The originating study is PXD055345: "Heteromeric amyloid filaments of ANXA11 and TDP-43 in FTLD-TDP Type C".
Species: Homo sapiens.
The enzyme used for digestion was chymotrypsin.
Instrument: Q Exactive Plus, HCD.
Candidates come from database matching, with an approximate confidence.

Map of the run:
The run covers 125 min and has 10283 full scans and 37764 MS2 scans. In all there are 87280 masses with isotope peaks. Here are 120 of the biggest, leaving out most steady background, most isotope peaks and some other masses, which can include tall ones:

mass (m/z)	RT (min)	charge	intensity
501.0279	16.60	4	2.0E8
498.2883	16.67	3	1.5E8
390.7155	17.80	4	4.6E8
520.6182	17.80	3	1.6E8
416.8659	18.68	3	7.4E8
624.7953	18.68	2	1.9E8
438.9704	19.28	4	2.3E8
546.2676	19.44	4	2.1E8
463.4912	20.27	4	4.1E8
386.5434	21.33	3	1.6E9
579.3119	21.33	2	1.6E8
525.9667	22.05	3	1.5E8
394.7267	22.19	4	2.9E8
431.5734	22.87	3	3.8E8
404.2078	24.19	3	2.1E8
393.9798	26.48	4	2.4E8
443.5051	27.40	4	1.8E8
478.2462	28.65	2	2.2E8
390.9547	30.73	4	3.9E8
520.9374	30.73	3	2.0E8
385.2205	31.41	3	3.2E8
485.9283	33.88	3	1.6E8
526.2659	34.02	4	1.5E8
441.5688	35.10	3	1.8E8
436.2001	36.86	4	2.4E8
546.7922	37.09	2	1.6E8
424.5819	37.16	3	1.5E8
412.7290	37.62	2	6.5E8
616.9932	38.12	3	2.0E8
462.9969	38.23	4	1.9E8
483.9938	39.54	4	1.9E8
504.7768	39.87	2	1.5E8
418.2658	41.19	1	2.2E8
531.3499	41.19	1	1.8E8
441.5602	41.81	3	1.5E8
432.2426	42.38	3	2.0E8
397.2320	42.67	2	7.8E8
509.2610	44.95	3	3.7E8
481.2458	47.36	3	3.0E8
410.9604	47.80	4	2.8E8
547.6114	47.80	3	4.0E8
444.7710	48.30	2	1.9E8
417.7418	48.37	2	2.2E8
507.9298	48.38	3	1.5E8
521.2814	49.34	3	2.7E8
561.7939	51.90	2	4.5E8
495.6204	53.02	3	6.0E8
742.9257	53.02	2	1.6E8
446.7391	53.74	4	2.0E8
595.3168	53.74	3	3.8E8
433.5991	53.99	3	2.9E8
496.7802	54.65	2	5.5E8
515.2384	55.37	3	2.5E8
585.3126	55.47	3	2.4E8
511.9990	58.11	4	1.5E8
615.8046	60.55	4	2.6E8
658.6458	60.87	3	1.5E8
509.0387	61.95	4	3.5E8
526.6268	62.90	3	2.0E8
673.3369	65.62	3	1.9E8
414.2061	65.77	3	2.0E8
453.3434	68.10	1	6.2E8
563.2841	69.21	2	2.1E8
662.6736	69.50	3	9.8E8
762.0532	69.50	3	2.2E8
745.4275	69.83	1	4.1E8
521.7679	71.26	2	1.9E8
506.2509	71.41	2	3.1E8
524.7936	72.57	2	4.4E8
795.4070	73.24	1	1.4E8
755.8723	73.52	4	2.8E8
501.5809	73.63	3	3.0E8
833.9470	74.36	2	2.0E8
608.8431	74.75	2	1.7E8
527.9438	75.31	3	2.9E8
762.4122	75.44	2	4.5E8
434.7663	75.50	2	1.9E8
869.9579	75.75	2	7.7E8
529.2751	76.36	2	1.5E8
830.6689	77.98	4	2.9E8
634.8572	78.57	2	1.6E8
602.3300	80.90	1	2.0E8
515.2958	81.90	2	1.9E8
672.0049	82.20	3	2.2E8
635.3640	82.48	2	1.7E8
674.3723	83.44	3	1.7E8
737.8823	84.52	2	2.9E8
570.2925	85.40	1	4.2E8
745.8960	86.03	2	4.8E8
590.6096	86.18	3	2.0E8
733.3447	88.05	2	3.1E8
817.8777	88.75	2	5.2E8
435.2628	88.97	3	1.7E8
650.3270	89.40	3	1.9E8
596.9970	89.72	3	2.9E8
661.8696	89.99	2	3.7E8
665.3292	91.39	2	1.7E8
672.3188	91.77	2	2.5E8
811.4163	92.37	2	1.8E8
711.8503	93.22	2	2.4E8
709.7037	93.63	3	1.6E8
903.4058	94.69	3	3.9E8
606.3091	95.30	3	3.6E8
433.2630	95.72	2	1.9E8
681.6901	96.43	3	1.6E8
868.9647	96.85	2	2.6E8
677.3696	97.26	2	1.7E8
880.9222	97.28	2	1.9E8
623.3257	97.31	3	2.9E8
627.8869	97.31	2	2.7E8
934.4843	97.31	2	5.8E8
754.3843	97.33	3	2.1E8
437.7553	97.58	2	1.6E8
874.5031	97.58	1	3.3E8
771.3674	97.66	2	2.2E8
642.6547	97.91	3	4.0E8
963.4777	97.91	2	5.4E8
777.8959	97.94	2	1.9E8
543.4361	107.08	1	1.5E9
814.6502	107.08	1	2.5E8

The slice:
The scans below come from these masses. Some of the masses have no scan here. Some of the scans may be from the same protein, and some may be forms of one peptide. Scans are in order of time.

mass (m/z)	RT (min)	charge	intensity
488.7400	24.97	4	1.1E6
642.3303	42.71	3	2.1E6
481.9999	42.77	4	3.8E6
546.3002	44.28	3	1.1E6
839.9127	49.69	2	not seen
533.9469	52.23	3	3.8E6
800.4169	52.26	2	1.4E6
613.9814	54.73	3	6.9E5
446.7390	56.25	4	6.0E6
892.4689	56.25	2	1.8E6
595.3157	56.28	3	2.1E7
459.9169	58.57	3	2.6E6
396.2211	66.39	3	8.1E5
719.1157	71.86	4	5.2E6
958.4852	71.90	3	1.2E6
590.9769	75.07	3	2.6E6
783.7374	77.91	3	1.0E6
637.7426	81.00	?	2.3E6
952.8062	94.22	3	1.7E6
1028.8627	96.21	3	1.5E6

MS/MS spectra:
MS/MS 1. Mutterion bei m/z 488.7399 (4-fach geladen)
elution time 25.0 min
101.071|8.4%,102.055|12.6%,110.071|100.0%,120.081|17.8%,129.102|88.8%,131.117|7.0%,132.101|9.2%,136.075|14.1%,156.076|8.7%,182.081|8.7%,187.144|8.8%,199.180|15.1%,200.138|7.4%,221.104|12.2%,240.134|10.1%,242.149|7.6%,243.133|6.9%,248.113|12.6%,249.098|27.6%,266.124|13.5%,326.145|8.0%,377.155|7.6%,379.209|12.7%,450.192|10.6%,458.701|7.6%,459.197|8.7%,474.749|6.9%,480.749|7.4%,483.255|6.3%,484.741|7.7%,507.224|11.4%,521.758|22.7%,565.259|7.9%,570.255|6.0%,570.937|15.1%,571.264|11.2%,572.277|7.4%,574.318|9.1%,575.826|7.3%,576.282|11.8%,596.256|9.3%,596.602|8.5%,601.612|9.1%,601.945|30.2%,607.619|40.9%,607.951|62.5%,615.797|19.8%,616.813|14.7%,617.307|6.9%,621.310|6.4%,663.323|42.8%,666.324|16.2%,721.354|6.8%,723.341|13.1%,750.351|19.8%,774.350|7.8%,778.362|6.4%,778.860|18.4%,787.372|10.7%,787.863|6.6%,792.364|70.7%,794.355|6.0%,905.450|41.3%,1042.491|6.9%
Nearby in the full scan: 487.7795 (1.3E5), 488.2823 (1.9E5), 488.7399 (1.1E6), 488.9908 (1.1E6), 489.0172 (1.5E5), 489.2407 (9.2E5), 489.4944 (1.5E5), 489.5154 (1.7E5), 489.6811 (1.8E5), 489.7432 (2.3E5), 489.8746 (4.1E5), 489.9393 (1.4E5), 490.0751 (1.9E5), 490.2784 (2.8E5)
Assignments: y1 (132.10); y5 (663.32); y6 (792.36); y7 (905.45); y8^2 (521.76); y9^2 (572.28); y10^2 (615.80); y11^2 (666.32); y12^2 (723.34); y13^2 (787.37); y14^3 (570.94); b2 (242.15); b3 (379.21); b5 (621.31); b15^3 (607.62); y2-17 (243.13); y6-18 (774.35); y13-18^2 (778.36); y13-17^2 (778.86); QH internal (266.12); STH internal (326.15); Q immonium (101.07); E immonium (102.06); H immonium (110.07); b15^3 isotope (607.95)
Interpretation: IQHQNTSTHIESC(cam)RQL, 99%
From: Zinc finger protein 638 (ZNF638, Q14966)

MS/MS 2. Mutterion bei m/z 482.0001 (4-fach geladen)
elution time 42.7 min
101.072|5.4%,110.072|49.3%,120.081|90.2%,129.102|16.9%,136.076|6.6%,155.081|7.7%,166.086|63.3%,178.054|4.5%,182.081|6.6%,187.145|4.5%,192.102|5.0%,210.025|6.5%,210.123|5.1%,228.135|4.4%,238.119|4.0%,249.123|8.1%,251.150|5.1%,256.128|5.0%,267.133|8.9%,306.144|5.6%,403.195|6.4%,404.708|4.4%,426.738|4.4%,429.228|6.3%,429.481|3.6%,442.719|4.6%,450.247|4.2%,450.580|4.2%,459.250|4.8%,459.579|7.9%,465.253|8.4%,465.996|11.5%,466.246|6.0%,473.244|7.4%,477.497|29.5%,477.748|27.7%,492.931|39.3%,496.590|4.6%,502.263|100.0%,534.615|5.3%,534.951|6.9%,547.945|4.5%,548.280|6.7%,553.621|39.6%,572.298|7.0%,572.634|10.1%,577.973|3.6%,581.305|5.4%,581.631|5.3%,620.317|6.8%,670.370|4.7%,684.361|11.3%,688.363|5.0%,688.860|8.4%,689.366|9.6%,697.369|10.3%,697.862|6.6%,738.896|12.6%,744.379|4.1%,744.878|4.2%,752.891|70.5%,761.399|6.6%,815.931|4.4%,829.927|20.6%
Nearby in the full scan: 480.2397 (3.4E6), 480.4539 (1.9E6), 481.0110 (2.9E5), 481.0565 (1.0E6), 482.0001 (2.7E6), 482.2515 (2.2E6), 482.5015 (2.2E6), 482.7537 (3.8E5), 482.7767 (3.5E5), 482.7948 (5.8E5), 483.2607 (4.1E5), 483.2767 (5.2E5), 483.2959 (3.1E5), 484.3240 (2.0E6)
Assignments: y1 (166.09); y2 (267.13); b6^2 (404.71); b11^2 (688.86); b11^3 (459.58); b12^2 (752.89); b12^3 (502.26); b13^3 (534.62); b14^2 (829.93); b14^3 (553.62); y2-18 (249.12); y3-18 (306.14); y4-18 (403.20); b12-17^2 (744.38); p-18^4 (477.50); p-17^4 (477.75); PG internal (155.08); PGT-18 internal (238.12); PGT internal (256.13); Q immonium (101.07); H immonium (110.07); F immonium (120.08); b13^3 isotope (534.95); b11^2 isotope (689.37); b12-17^2 isotope (744.88)
Interpretation: HKEREQPPRFAQPGTF, 90%
From: Paraspeckle component 1 (PSPC1, Q8WXF1)

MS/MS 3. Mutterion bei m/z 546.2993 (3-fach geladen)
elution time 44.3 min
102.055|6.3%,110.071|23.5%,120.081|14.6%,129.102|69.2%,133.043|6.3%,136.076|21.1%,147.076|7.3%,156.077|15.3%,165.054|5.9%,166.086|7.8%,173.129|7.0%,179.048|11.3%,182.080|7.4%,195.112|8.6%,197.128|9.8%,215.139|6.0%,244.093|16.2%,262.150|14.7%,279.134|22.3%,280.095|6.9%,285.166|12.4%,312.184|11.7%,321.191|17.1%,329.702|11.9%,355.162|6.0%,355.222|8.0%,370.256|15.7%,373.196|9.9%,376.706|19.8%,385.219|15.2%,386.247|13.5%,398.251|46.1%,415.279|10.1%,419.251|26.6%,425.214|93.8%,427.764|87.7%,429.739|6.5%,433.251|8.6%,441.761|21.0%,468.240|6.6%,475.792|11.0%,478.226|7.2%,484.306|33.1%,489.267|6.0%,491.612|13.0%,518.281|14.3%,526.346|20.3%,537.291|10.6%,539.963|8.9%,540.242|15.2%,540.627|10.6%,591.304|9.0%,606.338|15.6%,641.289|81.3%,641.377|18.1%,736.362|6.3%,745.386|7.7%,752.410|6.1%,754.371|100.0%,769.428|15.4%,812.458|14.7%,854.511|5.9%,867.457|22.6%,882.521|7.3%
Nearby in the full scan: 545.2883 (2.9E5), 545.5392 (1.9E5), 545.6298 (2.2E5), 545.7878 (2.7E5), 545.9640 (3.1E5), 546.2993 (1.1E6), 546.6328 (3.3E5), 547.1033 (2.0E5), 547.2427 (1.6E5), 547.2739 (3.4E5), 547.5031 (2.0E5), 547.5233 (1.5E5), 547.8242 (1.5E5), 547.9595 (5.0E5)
Assignments: y1 (182.08); y3 (425.21); y4 (540.24); y5 (641.29); y6 (754.37); y7 (867.46); b2 (285.17); b3 (398.25); b4 (526.35); b5 (641.38); b5^2 (321.19); b6 (769.43); b6^2 (385.22); b7 (882.52); b7^2 (441.76); b10^2 (606.34); y6-18 (736.36); b5-18^2 (312.18); b6-17 (752.41); b6-17^2 (376.71); b7-17^2 (433.25); a3 (370.26); p-18^3 (539.96); LT-18 internal (197.13); LT internal (215.14); DQ internal (244.09); Y immonium (136.08)
Interpretation: RQIKDQILTDSRY with an M+1 precursor, 99%
From: WASH complex subunit 5 (WASHC5, Q12768)

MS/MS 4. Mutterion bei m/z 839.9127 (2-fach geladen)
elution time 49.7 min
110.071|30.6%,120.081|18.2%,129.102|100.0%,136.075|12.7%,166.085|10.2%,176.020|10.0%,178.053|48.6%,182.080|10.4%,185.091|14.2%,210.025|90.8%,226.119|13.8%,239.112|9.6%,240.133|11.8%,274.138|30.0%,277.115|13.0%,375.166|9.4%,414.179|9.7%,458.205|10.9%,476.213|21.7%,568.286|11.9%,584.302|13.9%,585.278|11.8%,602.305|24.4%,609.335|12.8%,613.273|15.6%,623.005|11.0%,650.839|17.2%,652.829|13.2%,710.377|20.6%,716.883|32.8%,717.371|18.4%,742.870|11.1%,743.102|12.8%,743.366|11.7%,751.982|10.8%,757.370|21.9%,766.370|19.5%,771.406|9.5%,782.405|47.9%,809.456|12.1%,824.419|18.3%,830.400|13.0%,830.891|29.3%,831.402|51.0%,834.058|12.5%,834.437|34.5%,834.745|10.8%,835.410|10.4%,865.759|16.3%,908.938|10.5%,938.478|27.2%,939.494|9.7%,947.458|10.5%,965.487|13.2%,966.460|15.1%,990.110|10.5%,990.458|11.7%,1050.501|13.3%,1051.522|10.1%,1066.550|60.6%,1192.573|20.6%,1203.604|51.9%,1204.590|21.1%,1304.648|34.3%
Assignments: y1 (166.09); y5 (609.34); y6 (710.38); y7 (809.46); y8 (938.48); y9 (1066.55); y10 (1203.60); y10^2 (602.31); y11 (1304.65); y11^2 (652.83); y12^2 (716.88); y13^2 (782.41); b3 (375.17); b4 (476.21); b5 (613.27); b13^2 (757.37); b4-18 (458.21); a5 (585.28); p-18^2 (830.89); p-17^2 (831.40); H immonium (110.07); F immonium (120.08)
Interpretation: DMKTHQEVTSSRLF, 99%
From: WASH complex subunit 5 (WASHC5, Q12768)

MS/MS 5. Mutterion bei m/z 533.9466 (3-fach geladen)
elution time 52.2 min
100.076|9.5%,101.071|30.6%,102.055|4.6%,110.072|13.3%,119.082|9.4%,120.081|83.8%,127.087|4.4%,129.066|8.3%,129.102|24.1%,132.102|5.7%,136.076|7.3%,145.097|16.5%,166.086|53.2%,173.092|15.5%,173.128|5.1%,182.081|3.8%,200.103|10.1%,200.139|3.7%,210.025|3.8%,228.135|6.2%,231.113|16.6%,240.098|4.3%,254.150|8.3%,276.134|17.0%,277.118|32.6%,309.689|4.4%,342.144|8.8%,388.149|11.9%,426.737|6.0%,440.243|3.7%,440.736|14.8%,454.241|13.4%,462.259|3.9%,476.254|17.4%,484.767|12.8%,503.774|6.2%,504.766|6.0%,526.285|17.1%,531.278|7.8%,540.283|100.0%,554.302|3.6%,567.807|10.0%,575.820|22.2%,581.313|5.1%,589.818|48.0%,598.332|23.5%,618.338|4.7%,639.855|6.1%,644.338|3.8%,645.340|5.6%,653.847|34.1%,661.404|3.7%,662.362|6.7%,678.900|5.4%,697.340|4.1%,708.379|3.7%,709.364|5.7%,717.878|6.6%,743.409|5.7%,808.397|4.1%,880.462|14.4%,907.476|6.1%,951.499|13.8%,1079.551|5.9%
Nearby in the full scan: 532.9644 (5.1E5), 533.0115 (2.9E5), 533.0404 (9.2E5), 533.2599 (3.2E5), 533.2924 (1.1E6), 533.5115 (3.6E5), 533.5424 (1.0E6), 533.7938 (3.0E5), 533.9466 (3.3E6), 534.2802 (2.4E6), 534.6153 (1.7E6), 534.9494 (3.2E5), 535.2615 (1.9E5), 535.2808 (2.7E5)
Assignments: y1 (166.09); b2 (173.09); b6 (644.34); b7 (743.41); b8 (880.46); b8^2 (440.74); b9 (951.50); b9^2 (476.25); b10 (1079.55); b10^2 (540.28); b11^2 (589.82); b12^2 (653.85); b13^2 (717.88); y2-18 (276.13); y2-17 (277.12); b3-18 (254.15); b10-18^2 (531.28); b12-17^2 (645.34); b13-17^2 (709.36); a2 (145.10); AQ internal (200.10); QV-28 internal (200.14); QV internal (228.14); Q immonium (101.07); E immonium (102.06); H immonium (110.07); F immonium (120.08)
Interpretation: ATVSERVHAQVQQF, 99%
From: WASH complex subunit 5 (WASHC5, Q12768)

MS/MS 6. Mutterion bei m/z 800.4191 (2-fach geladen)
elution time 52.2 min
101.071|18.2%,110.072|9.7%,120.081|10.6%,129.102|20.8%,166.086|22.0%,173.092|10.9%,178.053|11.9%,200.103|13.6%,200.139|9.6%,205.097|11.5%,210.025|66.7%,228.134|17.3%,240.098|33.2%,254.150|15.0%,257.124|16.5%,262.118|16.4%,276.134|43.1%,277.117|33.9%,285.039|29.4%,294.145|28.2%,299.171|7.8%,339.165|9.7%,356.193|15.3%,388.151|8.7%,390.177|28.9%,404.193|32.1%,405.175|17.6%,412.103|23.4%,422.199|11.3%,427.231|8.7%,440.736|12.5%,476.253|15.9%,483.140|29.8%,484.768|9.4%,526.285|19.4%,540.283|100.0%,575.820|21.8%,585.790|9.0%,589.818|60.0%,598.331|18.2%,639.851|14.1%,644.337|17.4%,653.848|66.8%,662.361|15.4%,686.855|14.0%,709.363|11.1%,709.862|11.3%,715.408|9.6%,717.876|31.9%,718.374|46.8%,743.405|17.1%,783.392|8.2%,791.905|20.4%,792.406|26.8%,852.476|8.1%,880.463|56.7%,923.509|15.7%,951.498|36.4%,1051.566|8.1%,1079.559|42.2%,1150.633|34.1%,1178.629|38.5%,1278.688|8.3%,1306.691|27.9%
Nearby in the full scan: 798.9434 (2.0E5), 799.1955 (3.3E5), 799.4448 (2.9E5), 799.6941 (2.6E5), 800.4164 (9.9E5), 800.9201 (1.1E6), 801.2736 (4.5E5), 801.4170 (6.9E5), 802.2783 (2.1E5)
The same neutral mass as scan 5, at another charge and at about the same time. Shared peaks include scan 5's b9, b9^2, b10, b10^2, b11^2, b12^2, b13^2 and y1.
Assignments: y1 (166.09); y2 (294.15); y3 (422.20); b2 (173.09); b6 (644.34); b7 (743.41); b8 (880.46); b8^2 (440.74); b9 (951.50); b9^2 (476.25); b10 (1079.56); b10^2 (540.28); b11 (1178.63); b11^2 (589.82); b12 (1306.69); b12^2 (653.85); b13^2 (717.88); y2-18 (276.13); y2-17 (277.12); y3-18 (404.19); y3-17 (405.18); b3-18 (254.15); b13-17^2 (709.36); a7 (715.41); a9 (923.51); a10 (1051.57); a11 (1150.63); a12 (1278.69); p-17^2 (791.91); AQ internal (200.10); QV-28 internal (200.14); QV internal (228.13); QQ internal (257.12); AQV internal (299.17); QVQ internal (356.19); AQVQ internal (427.23); Q immonium (101.07); H immonium (110.07); F immonium (120.08); b13-17^2 isotope (709.86); b13^2 isotope (718.37); p-17^2 isotope (792.41)
Interpretation: ATVSERVHAQVQQF, 99%
From: WASH complex subunit 5 (WASHC5, Q12768)

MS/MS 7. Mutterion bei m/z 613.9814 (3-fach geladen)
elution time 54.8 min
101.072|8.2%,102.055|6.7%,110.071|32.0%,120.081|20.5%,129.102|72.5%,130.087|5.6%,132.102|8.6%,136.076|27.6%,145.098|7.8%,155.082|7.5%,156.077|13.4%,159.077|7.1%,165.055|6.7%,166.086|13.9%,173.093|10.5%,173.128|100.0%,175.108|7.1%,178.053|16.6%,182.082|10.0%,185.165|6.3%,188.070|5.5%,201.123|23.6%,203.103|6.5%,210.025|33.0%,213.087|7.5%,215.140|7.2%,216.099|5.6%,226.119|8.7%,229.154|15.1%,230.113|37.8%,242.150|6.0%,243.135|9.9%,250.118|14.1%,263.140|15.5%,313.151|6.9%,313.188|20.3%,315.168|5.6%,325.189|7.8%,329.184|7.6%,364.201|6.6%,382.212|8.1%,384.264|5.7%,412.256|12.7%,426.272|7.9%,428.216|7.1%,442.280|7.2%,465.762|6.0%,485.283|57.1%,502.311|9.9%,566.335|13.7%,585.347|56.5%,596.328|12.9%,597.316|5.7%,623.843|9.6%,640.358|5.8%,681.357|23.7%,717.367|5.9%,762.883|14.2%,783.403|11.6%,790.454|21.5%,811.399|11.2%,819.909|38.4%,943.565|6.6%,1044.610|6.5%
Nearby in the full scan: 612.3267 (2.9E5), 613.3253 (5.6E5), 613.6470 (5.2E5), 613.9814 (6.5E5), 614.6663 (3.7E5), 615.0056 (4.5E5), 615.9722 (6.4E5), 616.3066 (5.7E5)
Assignments: y1 (132.10); y9 (943.57); y10 (1044.61); y11^2 (566.34); y12^2 (623.84); y13^2 (681.36); y14^2 (762.88); y15^2 (819.91); b2 (201.12); b3 (315.17); y2-18 (242.15); y2-17 (243.14); y15-17^2 (811.40); a2 (173.13); TVQ internal (329.18); Q immonium (101.07); Y immonium (136.08)
Interpretation: SLNYDDSTAAGRKTVQL with an M+1 precursor, 99%
From: WASH complex subunit 5 (WASHC5, Q12768)

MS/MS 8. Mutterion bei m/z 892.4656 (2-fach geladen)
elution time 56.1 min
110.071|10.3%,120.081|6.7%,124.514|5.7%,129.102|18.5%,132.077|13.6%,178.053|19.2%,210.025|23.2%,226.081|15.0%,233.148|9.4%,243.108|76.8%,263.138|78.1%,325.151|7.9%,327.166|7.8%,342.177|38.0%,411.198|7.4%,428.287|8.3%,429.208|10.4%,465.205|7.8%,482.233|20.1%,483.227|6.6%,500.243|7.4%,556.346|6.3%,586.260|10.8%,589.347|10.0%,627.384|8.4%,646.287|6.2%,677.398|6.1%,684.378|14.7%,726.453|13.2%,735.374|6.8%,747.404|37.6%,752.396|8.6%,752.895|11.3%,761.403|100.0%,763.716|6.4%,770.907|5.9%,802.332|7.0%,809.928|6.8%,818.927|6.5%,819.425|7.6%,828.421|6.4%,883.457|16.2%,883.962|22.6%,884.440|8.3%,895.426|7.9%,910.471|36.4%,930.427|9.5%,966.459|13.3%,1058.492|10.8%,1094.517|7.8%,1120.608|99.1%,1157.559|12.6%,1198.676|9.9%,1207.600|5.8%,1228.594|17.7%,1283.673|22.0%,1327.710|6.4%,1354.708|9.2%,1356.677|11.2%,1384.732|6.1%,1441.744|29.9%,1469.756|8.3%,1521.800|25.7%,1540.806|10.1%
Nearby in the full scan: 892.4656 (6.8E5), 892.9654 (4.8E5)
Assignments: y6 (684.38); y8 (910.47); y10 (1120.61); y11 (1283.67); y12 (1354.71); y13 (1441.74); y14 (1540.81); y14^2 (770.91); b2 (243.11); b3 (342.18); b4 (429.21); b5 (500.24); b2-17 (226.08); b3-17 (325.15); b4-18 (411.20); b5-18 (482.23); b6-17 (646.29); H immonium (110.07)
Interpretation: NQVSAYPLPEHRSTAL with an M+1 precursor, 90%
From: WASH complex subunit 5 (WASHC5, Q12768)
Probable co-eluting peptide: KSVIQAVQKSEEGHPF/2 at m/z 892.47, with y2 (263.14); b4 (428.29); b5 (556.35); y5 (586.26); b6 (627.38); b7 (726.45); y7 (802.33); y8 (930.43); y9 (1058.49); y10 (1157.56); b11 (1198.68); y11 (1228.59); b12 (1327.71); b13 (1384.73); b14 (1521.80)

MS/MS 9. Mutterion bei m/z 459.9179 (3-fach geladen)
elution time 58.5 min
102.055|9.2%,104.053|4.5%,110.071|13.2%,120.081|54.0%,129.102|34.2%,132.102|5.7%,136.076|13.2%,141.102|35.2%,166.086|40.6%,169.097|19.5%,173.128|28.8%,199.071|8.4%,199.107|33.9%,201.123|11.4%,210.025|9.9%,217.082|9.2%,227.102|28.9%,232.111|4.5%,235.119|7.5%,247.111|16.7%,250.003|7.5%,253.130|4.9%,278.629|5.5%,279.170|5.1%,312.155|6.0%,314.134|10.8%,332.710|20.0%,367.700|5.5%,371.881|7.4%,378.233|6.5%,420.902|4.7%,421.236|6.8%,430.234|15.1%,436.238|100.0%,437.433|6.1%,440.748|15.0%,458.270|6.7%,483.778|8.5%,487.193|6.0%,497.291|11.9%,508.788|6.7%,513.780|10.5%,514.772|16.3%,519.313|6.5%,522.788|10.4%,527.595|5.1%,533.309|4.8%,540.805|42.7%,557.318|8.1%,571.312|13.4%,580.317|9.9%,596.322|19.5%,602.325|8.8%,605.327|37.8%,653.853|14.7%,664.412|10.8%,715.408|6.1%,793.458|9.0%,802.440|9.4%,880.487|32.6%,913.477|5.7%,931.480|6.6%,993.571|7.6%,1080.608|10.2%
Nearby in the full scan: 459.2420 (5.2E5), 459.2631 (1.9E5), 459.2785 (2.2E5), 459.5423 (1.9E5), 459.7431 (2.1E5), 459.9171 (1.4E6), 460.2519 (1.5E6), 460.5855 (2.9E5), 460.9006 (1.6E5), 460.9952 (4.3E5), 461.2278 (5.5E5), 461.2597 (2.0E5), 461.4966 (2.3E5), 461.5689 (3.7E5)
Assignments: y1 (166.09); y2 (279.17); y5 (664.41); y5^2 (332.71); y6 (793.46); y7 (880.49); y7^2 (440.75); y8 (993.57); y8^2 (497.29); y9 (1080.61); y9^2 (540.81); y10^2 (605.33); y11^2 (653.85); y11^3 (436.24); b2 (169.10); y10-18^2 (596.32); a2 (141.10); SL-28 internal (173.13); ES-18 internal (199.07); PE-28 internal (199.11); SL internal (201.12); ES internal (217.08); PE internal (227.10); PES internal (314.13); E immonium (102.06); F immonium (120.08)
Interpretation: APESLSETRKIF, 99%
From: Calcium/calmodulin-dependent protein kinase kinase 2 (CAMKK2, Q96RR4)

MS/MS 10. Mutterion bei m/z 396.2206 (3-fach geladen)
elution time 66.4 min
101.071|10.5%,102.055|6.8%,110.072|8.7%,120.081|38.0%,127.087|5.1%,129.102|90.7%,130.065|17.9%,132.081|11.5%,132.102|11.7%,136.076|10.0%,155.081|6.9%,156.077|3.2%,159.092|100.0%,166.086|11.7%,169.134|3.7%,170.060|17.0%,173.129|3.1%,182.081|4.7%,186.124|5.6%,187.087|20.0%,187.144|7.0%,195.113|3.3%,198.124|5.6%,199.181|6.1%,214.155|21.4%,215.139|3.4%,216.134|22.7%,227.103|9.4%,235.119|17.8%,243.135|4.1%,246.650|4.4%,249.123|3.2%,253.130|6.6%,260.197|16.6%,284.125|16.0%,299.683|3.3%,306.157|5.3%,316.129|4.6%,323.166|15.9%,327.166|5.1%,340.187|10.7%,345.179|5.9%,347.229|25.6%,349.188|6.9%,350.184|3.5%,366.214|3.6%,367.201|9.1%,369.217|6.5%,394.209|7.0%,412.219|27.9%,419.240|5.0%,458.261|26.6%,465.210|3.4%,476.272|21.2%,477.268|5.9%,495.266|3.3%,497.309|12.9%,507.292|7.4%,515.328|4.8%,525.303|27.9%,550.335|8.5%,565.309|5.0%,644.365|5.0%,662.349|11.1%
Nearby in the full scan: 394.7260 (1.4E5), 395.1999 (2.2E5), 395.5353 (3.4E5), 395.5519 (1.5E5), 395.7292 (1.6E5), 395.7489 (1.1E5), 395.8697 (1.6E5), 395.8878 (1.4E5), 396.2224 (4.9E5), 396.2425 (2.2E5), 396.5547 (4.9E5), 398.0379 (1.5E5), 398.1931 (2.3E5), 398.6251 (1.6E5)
Assignments: y1 (132.10); y2 (260.20); y3 (347.23); y4 (476.27); y5 (662.35); b2 (186.12); b4 (412.22); b5 (525.30); y4-18 (458.26); y5-17^2 (323.17); b4-18 (394.21); b5-18 (507.29); a5 (497.31); GPE internal (284.13); ESK-18 internal (327.17); PEL internal (340.19); ESK internal (345.18); E immonium (102.06); W immonium (159.09)
Interpretation: KGPELWESKL, 99%
From: WASH complex subunit 5 (WASHC5, Q12768)

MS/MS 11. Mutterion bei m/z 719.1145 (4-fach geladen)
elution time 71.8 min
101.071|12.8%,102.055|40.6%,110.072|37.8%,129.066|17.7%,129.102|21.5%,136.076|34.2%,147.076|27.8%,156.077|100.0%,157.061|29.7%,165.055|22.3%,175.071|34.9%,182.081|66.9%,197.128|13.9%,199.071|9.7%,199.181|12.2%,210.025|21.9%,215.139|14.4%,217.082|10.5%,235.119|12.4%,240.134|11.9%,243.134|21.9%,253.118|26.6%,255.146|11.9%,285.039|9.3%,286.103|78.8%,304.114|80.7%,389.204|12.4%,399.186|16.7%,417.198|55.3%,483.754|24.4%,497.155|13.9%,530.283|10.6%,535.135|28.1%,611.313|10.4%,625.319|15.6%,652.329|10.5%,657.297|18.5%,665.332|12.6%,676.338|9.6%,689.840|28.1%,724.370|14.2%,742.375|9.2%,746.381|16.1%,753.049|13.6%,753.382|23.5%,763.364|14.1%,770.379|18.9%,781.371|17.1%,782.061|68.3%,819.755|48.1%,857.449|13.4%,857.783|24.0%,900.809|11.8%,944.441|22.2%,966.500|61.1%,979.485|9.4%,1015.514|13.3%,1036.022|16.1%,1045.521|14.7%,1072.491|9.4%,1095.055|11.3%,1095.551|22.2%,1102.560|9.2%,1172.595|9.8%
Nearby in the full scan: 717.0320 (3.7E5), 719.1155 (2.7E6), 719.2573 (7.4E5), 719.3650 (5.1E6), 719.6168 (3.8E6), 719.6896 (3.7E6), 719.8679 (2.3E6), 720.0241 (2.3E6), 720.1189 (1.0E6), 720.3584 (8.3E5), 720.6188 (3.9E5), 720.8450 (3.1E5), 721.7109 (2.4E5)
Assignments: y1 (156.08); y2 (255.15); y6 (657.30); y7 (770.38); y9 (966.50); y9^2 (483.75); y10 (1095.55); y12^2 (665.33); y18^2 (1036.02); y20^3 (753.05); y21^2 (1172.60); y21^3 (782.06); y22^3 (819.76); y23^3 (857.45); b2 (175.07); b3 (304.11); b4 (417.20); b5 (530.28); b2-18 (157.06); b3-18 (286.10); b4-18 (399.19); a2 (147.08); a4 (389.20); PV internal (197.13); SE-18 internal (199.07); EL-28 internal (215.14); SE internal (217.08); PH internal (235.12); EL internal (243.13); Q immonium (101.07); E immonium (102.06); H immonium (110.07); y20^3 isotope (753.38); y23^3 isotope (857.78)
Interpretation: SSELISSVSQQERIPHEPVINSSNVH, 99%
From: Zinc finger protein 638 (ZNF638, Q14966)

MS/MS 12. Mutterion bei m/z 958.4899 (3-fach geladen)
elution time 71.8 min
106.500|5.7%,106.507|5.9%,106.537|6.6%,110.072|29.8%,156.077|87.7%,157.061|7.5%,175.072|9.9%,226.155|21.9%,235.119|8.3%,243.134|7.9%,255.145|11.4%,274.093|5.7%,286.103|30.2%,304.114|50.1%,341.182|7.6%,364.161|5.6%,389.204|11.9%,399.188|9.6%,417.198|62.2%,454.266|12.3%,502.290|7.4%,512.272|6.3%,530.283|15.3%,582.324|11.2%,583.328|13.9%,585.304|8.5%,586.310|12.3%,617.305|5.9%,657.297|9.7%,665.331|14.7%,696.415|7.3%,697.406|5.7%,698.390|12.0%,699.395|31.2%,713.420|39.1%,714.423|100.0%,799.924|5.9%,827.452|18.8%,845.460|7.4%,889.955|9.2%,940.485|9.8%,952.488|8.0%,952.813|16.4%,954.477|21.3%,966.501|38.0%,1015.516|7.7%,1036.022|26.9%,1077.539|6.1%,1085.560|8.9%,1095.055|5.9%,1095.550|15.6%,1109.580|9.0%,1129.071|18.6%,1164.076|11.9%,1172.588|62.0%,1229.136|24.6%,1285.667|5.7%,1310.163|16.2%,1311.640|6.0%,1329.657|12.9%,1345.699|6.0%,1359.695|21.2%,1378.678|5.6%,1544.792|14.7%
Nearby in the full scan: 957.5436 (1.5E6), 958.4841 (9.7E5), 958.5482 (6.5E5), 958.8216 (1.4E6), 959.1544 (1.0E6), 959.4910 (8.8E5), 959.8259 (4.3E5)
The same neutral mass as scan 11, in a different charge state and at about the same time. Shared peaks include that scan's y1, y2, y6, y9, y10, y12^2, y18^2 and y21^2.
Assignments: y1 (156.08); y2 (255.15); y6 (657.30); y9 (966.50); y10 (1095.55); y12 (1329.66); y12^2 (665.33); y14^2 (799.92); y18^2 (1036.02); y19^2 (1085.56); y20^2 (1129.07); y21^2 (1172.59); y22^2 (1229.14); y23^2 (1285.67); b2 (175.07); b3 (304.11); b4 (417.20); b5 (530.28); b14 (1544.79); b16^2 (889.96); b17^2 (954.48); b24^2 (1310.16); b25^2 (1359.70); y10-18 (1077.54); y12-18 (1311.64); y21-17^2 (1164.08); b2-18 (157.06); b3-18 (286.10); b4-18 (399.19); b5-18 (512.27); a4 (389.20); a5 (502.29); p-18^3 (952.49); p-17^3 (952.81); PH internal (235.12); EL internal (243.13); PHE internal (364.16); H immonium (110.07)
Interpretation: SSELISSVSQQERIPHEPVINSSNVH, 90%
From: Zinc finger protein 638 (ZNF638, Q14966)

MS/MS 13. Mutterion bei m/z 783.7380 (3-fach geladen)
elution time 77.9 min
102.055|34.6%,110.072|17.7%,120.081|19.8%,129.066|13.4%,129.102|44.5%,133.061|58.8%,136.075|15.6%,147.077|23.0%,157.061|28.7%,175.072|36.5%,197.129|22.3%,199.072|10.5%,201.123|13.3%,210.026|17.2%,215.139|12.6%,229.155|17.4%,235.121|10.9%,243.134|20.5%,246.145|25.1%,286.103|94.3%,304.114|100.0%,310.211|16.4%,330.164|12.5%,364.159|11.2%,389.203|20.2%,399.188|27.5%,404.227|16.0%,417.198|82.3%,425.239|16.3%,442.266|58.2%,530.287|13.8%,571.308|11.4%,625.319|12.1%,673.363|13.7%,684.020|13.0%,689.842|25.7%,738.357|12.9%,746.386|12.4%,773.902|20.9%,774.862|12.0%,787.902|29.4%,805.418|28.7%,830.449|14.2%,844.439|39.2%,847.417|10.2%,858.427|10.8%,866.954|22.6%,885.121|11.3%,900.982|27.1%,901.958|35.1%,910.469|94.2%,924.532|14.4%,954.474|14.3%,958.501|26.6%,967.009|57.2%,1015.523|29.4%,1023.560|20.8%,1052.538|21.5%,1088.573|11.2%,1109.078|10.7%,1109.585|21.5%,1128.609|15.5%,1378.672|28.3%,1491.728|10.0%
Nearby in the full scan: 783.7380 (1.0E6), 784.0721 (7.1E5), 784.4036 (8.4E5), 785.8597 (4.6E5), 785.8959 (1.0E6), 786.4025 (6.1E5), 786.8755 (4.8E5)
Compared with scan 11, the neutral mass is about 524.24 Da lighter. Shared peaks include scan 11's b2, b3, b4 and b5. Shifted by that mass, divided by the ion's charge: that scan's y6 to 133.06 (y1 here), y7 to 246.15 (y2 here), y9 to 442.27 (y4 here), y10 to 571.31 (y5 here), y18^2 to 773.90 (y13^2 here).
Assignments: y1 (133.06); y2 (246.15); y4 (442.27); y5 (571.31); y7 (805.42); y13^2 (773.90); y15^2 (866.95); y16^2 (910.47); y17^2 (967.01); y18^2 (1023.56); b2 (175.07); b3 (304.11); b4 (417.20); b5 (530.29); b17^2 (954.47); b19^2 (1052.54); b20^2 (1109.08); y4-17 (425.24); y16-17^2 (901.96); y17-17^2 (958.50); b2-18 (157.06); b3-18 (286.10); b4-18 (399.19); a2 (147.08); a4 (389.20); PV internal (197.13); IS internal (201.12); EL-28 internal (215.14); PH internal (235.12); EL internal (243.13); PVI internal (310.21); SEL internal (330.16); PHE internal (364.16); PHEPVI internal (673.36); E immonium (102.06); H immonium (110.07); b20^2 isotope (1109.59)
Interpretation: SSELISSVSQQERIPHEPVIN, 99%
From: Zinc finger protein 638 (ZNF638, Q14966)

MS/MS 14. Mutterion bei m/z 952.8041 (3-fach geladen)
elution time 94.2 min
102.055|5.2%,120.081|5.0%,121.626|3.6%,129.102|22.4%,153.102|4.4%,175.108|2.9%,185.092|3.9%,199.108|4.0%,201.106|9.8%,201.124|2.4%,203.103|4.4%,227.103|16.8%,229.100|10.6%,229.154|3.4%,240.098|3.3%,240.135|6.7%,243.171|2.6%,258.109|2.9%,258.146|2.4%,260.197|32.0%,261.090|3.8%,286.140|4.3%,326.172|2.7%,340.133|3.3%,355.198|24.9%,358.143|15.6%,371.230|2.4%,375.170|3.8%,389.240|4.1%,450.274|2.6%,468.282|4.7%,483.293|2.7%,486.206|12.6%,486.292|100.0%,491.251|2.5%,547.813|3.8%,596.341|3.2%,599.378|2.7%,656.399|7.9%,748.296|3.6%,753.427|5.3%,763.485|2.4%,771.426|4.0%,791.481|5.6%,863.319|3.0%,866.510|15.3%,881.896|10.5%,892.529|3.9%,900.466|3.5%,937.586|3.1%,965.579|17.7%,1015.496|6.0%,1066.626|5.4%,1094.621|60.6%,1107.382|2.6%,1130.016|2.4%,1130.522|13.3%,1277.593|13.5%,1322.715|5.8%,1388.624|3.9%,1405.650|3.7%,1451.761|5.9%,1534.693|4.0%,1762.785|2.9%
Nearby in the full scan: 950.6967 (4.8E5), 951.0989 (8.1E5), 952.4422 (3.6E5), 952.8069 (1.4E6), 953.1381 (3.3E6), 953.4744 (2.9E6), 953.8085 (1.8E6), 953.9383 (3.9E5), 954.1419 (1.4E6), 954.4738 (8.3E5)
Assignments: y2 (260.20); y3 (389.24); y4 (486.29); y5 (599.38); y6 (656.40); y7 (771.43); y8 (900.47); y9 (1015.50); y10 (1130.52); y11 (1277.59); y12 (1405.65); y13 (1534.69); y15 (1762.79); y15^2 (881.90); b2 (203.10); b7 (753.43); b8 (866.51); b9 (965.58); b9^2 (483.29); b10 (1094.62); b10^2 (547.81); b11^2 (596.34); b12 (1322.72); b13 (1451.76); y2-17 (243.17); y3-18 (371.23); y4-18 (468.28); y12-17 (1388.62); b2-18 (185.09); b3-18 (286.14); a2 (175.11); a9 (937.59); a10 (1066.63); TP internal (199.11); PM-28 internal (201.11); EP internal (227.10); PM internal (229.10); EQ-18 internal (240.10); EK-18 internal (240.14); EQ internal (258.11); EK internal (258.15); ME internal (261.09); VEP internal (326.17); EPM-18 internal (340.13); PEK internal (355.20); EPM internal (358.14); PMEQFD internal (748.30); E immonium (102.06); F immonium (120.08)
Interpretation: TTTPRPVIVEPMEQFDDEDGLPEKL, 99%
From: Paraspeckle component 1 (PSPC1, Q8WXF1)

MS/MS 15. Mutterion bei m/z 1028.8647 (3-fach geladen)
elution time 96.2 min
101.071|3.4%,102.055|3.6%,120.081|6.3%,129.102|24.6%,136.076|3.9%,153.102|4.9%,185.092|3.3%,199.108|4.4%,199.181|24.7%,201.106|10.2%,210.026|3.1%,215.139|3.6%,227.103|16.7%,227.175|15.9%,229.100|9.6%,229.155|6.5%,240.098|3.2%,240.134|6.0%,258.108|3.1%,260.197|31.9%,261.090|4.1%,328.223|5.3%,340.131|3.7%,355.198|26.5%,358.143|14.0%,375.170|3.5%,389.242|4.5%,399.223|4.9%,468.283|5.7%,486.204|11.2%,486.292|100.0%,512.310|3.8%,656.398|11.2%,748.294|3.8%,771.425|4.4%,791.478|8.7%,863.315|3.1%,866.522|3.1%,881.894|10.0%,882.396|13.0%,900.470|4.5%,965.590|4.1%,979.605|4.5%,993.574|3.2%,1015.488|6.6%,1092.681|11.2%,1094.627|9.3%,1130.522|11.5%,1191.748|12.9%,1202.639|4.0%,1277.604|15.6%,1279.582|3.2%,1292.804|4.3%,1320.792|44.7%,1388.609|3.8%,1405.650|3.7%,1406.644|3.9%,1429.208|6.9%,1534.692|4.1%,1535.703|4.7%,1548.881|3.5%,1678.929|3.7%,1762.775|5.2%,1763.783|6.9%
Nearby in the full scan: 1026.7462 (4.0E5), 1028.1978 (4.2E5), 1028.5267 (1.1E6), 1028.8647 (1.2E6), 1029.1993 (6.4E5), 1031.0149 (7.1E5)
Assignments: y2 (260.20); y3 (389.24); y4 (486.29); y6 (656.40); y7 (771.43); y8 (900.47); y9 (1015.49); y10 (1130.52); y12 (1405.65); y13 (1534.69); y15 (1762.78); y15^2 (881.89); b2 (227.18); b3 (328.22); b10 (1092.68); b11 (1191.75); b12 (1320.79); b14 (1548.88); y4-18 (468.28); b5-18 (512.31); a2 (199.18); TP internal (199.11); PM-28 internal (201.11); LT internal (215.14); EP internal (227.10); PM internal (229.10); EQ-18 internal (240.10); EQ internal (258.11); ME internal (261.09); EPM-18 internal (340.13); PEK internal (355.20); EPM internal (358.14); PMEQ internal (486.20); PMEQFD internal (748.29); Q immonium (101.07); E immonium (102.06); F immonium (120.08); y15^2 isotope (882.40); y12 isotope (1406.64); y13 isotope (1535.70); y15 isotope (1763.78)
Interpretation: LLTTTPRPVIVEPMEQFDDEDGLPEKL with an M+2 precursor, 99%
From: Paraspeckle component 1 (PSPC1, Q8WXF1)

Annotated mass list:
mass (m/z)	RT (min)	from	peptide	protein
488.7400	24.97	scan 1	IQHQNTSTHIESC(cam)RQL	ZNF638
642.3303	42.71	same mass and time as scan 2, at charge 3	HKEREQPPRFAQPGTF	PSPC1
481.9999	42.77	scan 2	HKEREQPPRFAQPGTF	PSPC1
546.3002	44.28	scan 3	RQIKDQILTDSRY with an M+1 precursor	WASHC5
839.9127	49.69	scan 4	DMKTHQEVTSSRLF	WASHC5
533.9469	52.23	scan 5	ATVSERVHAQVQQF	WASHC5
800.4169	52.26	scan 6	ATVSERVHAQVQQF	WASHC5
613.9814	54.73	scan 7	SLNYDDSTAAGRKTVQL with an M+1 precursor	WASHC5
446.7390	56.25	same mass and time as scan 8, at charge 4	NQVSAYPLPEHRSTAL with an M+1 precursor	WASHC5
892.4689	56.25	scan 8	NQVSAYPLPEHRSTAL with an M+1 precursor	WASHC5
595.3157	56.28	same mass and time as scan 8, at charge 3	NQVSAYPLPEHRSTAL with an M+1 precursor	WASHC5
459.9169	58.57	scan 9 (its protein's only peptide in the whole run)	APESLSETRKIF	CAMKK2 (rests on one peptide)
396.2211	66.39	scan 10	KGPELWESKL	WASHC5
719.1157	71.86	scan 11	SSELISSVSQQERIPHEPVINSSNVH	ZNF638
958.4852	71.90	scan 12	SSELISSVSQQERIPHEPVINSSNVH	ZNF638
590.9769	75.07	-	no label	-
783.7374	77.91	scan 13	SSELISSVSQQERIPHEPVIN	ZNF638
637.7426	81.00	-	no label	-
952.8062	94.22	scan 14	TTTPRPVIVEPMEQFDDEDGLPEKL	PSPC1
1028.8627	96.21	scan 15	LLTTTPRPVIVEPMEQFDDEDGLPEKL with an M+2 precursor	PSPC1

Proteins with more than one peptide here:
- Scans 1, 11, 12 and 13: 3 peptides of Zinc finger protein 638 (ZNF638, Q14966). These scans cover residues 338-363 and 442-457 of its 1978 residues.
- Scans 2, 14 and 15: 3 peptides of Paraspeckle component 1 (PSPC1, Q8WXF1). These scans cover residues 222-248 and 256-271 of its 523 residues.
- Scans 3, 4, 5, 6, 7, 8 and 10: 6 peptides of WASH complex subunit 5 (WASHC5, Q12768). These scans cover residues 62-71, 236-251, 331-344, 393-405, 485-501 and 848-861 of its 1159 residues.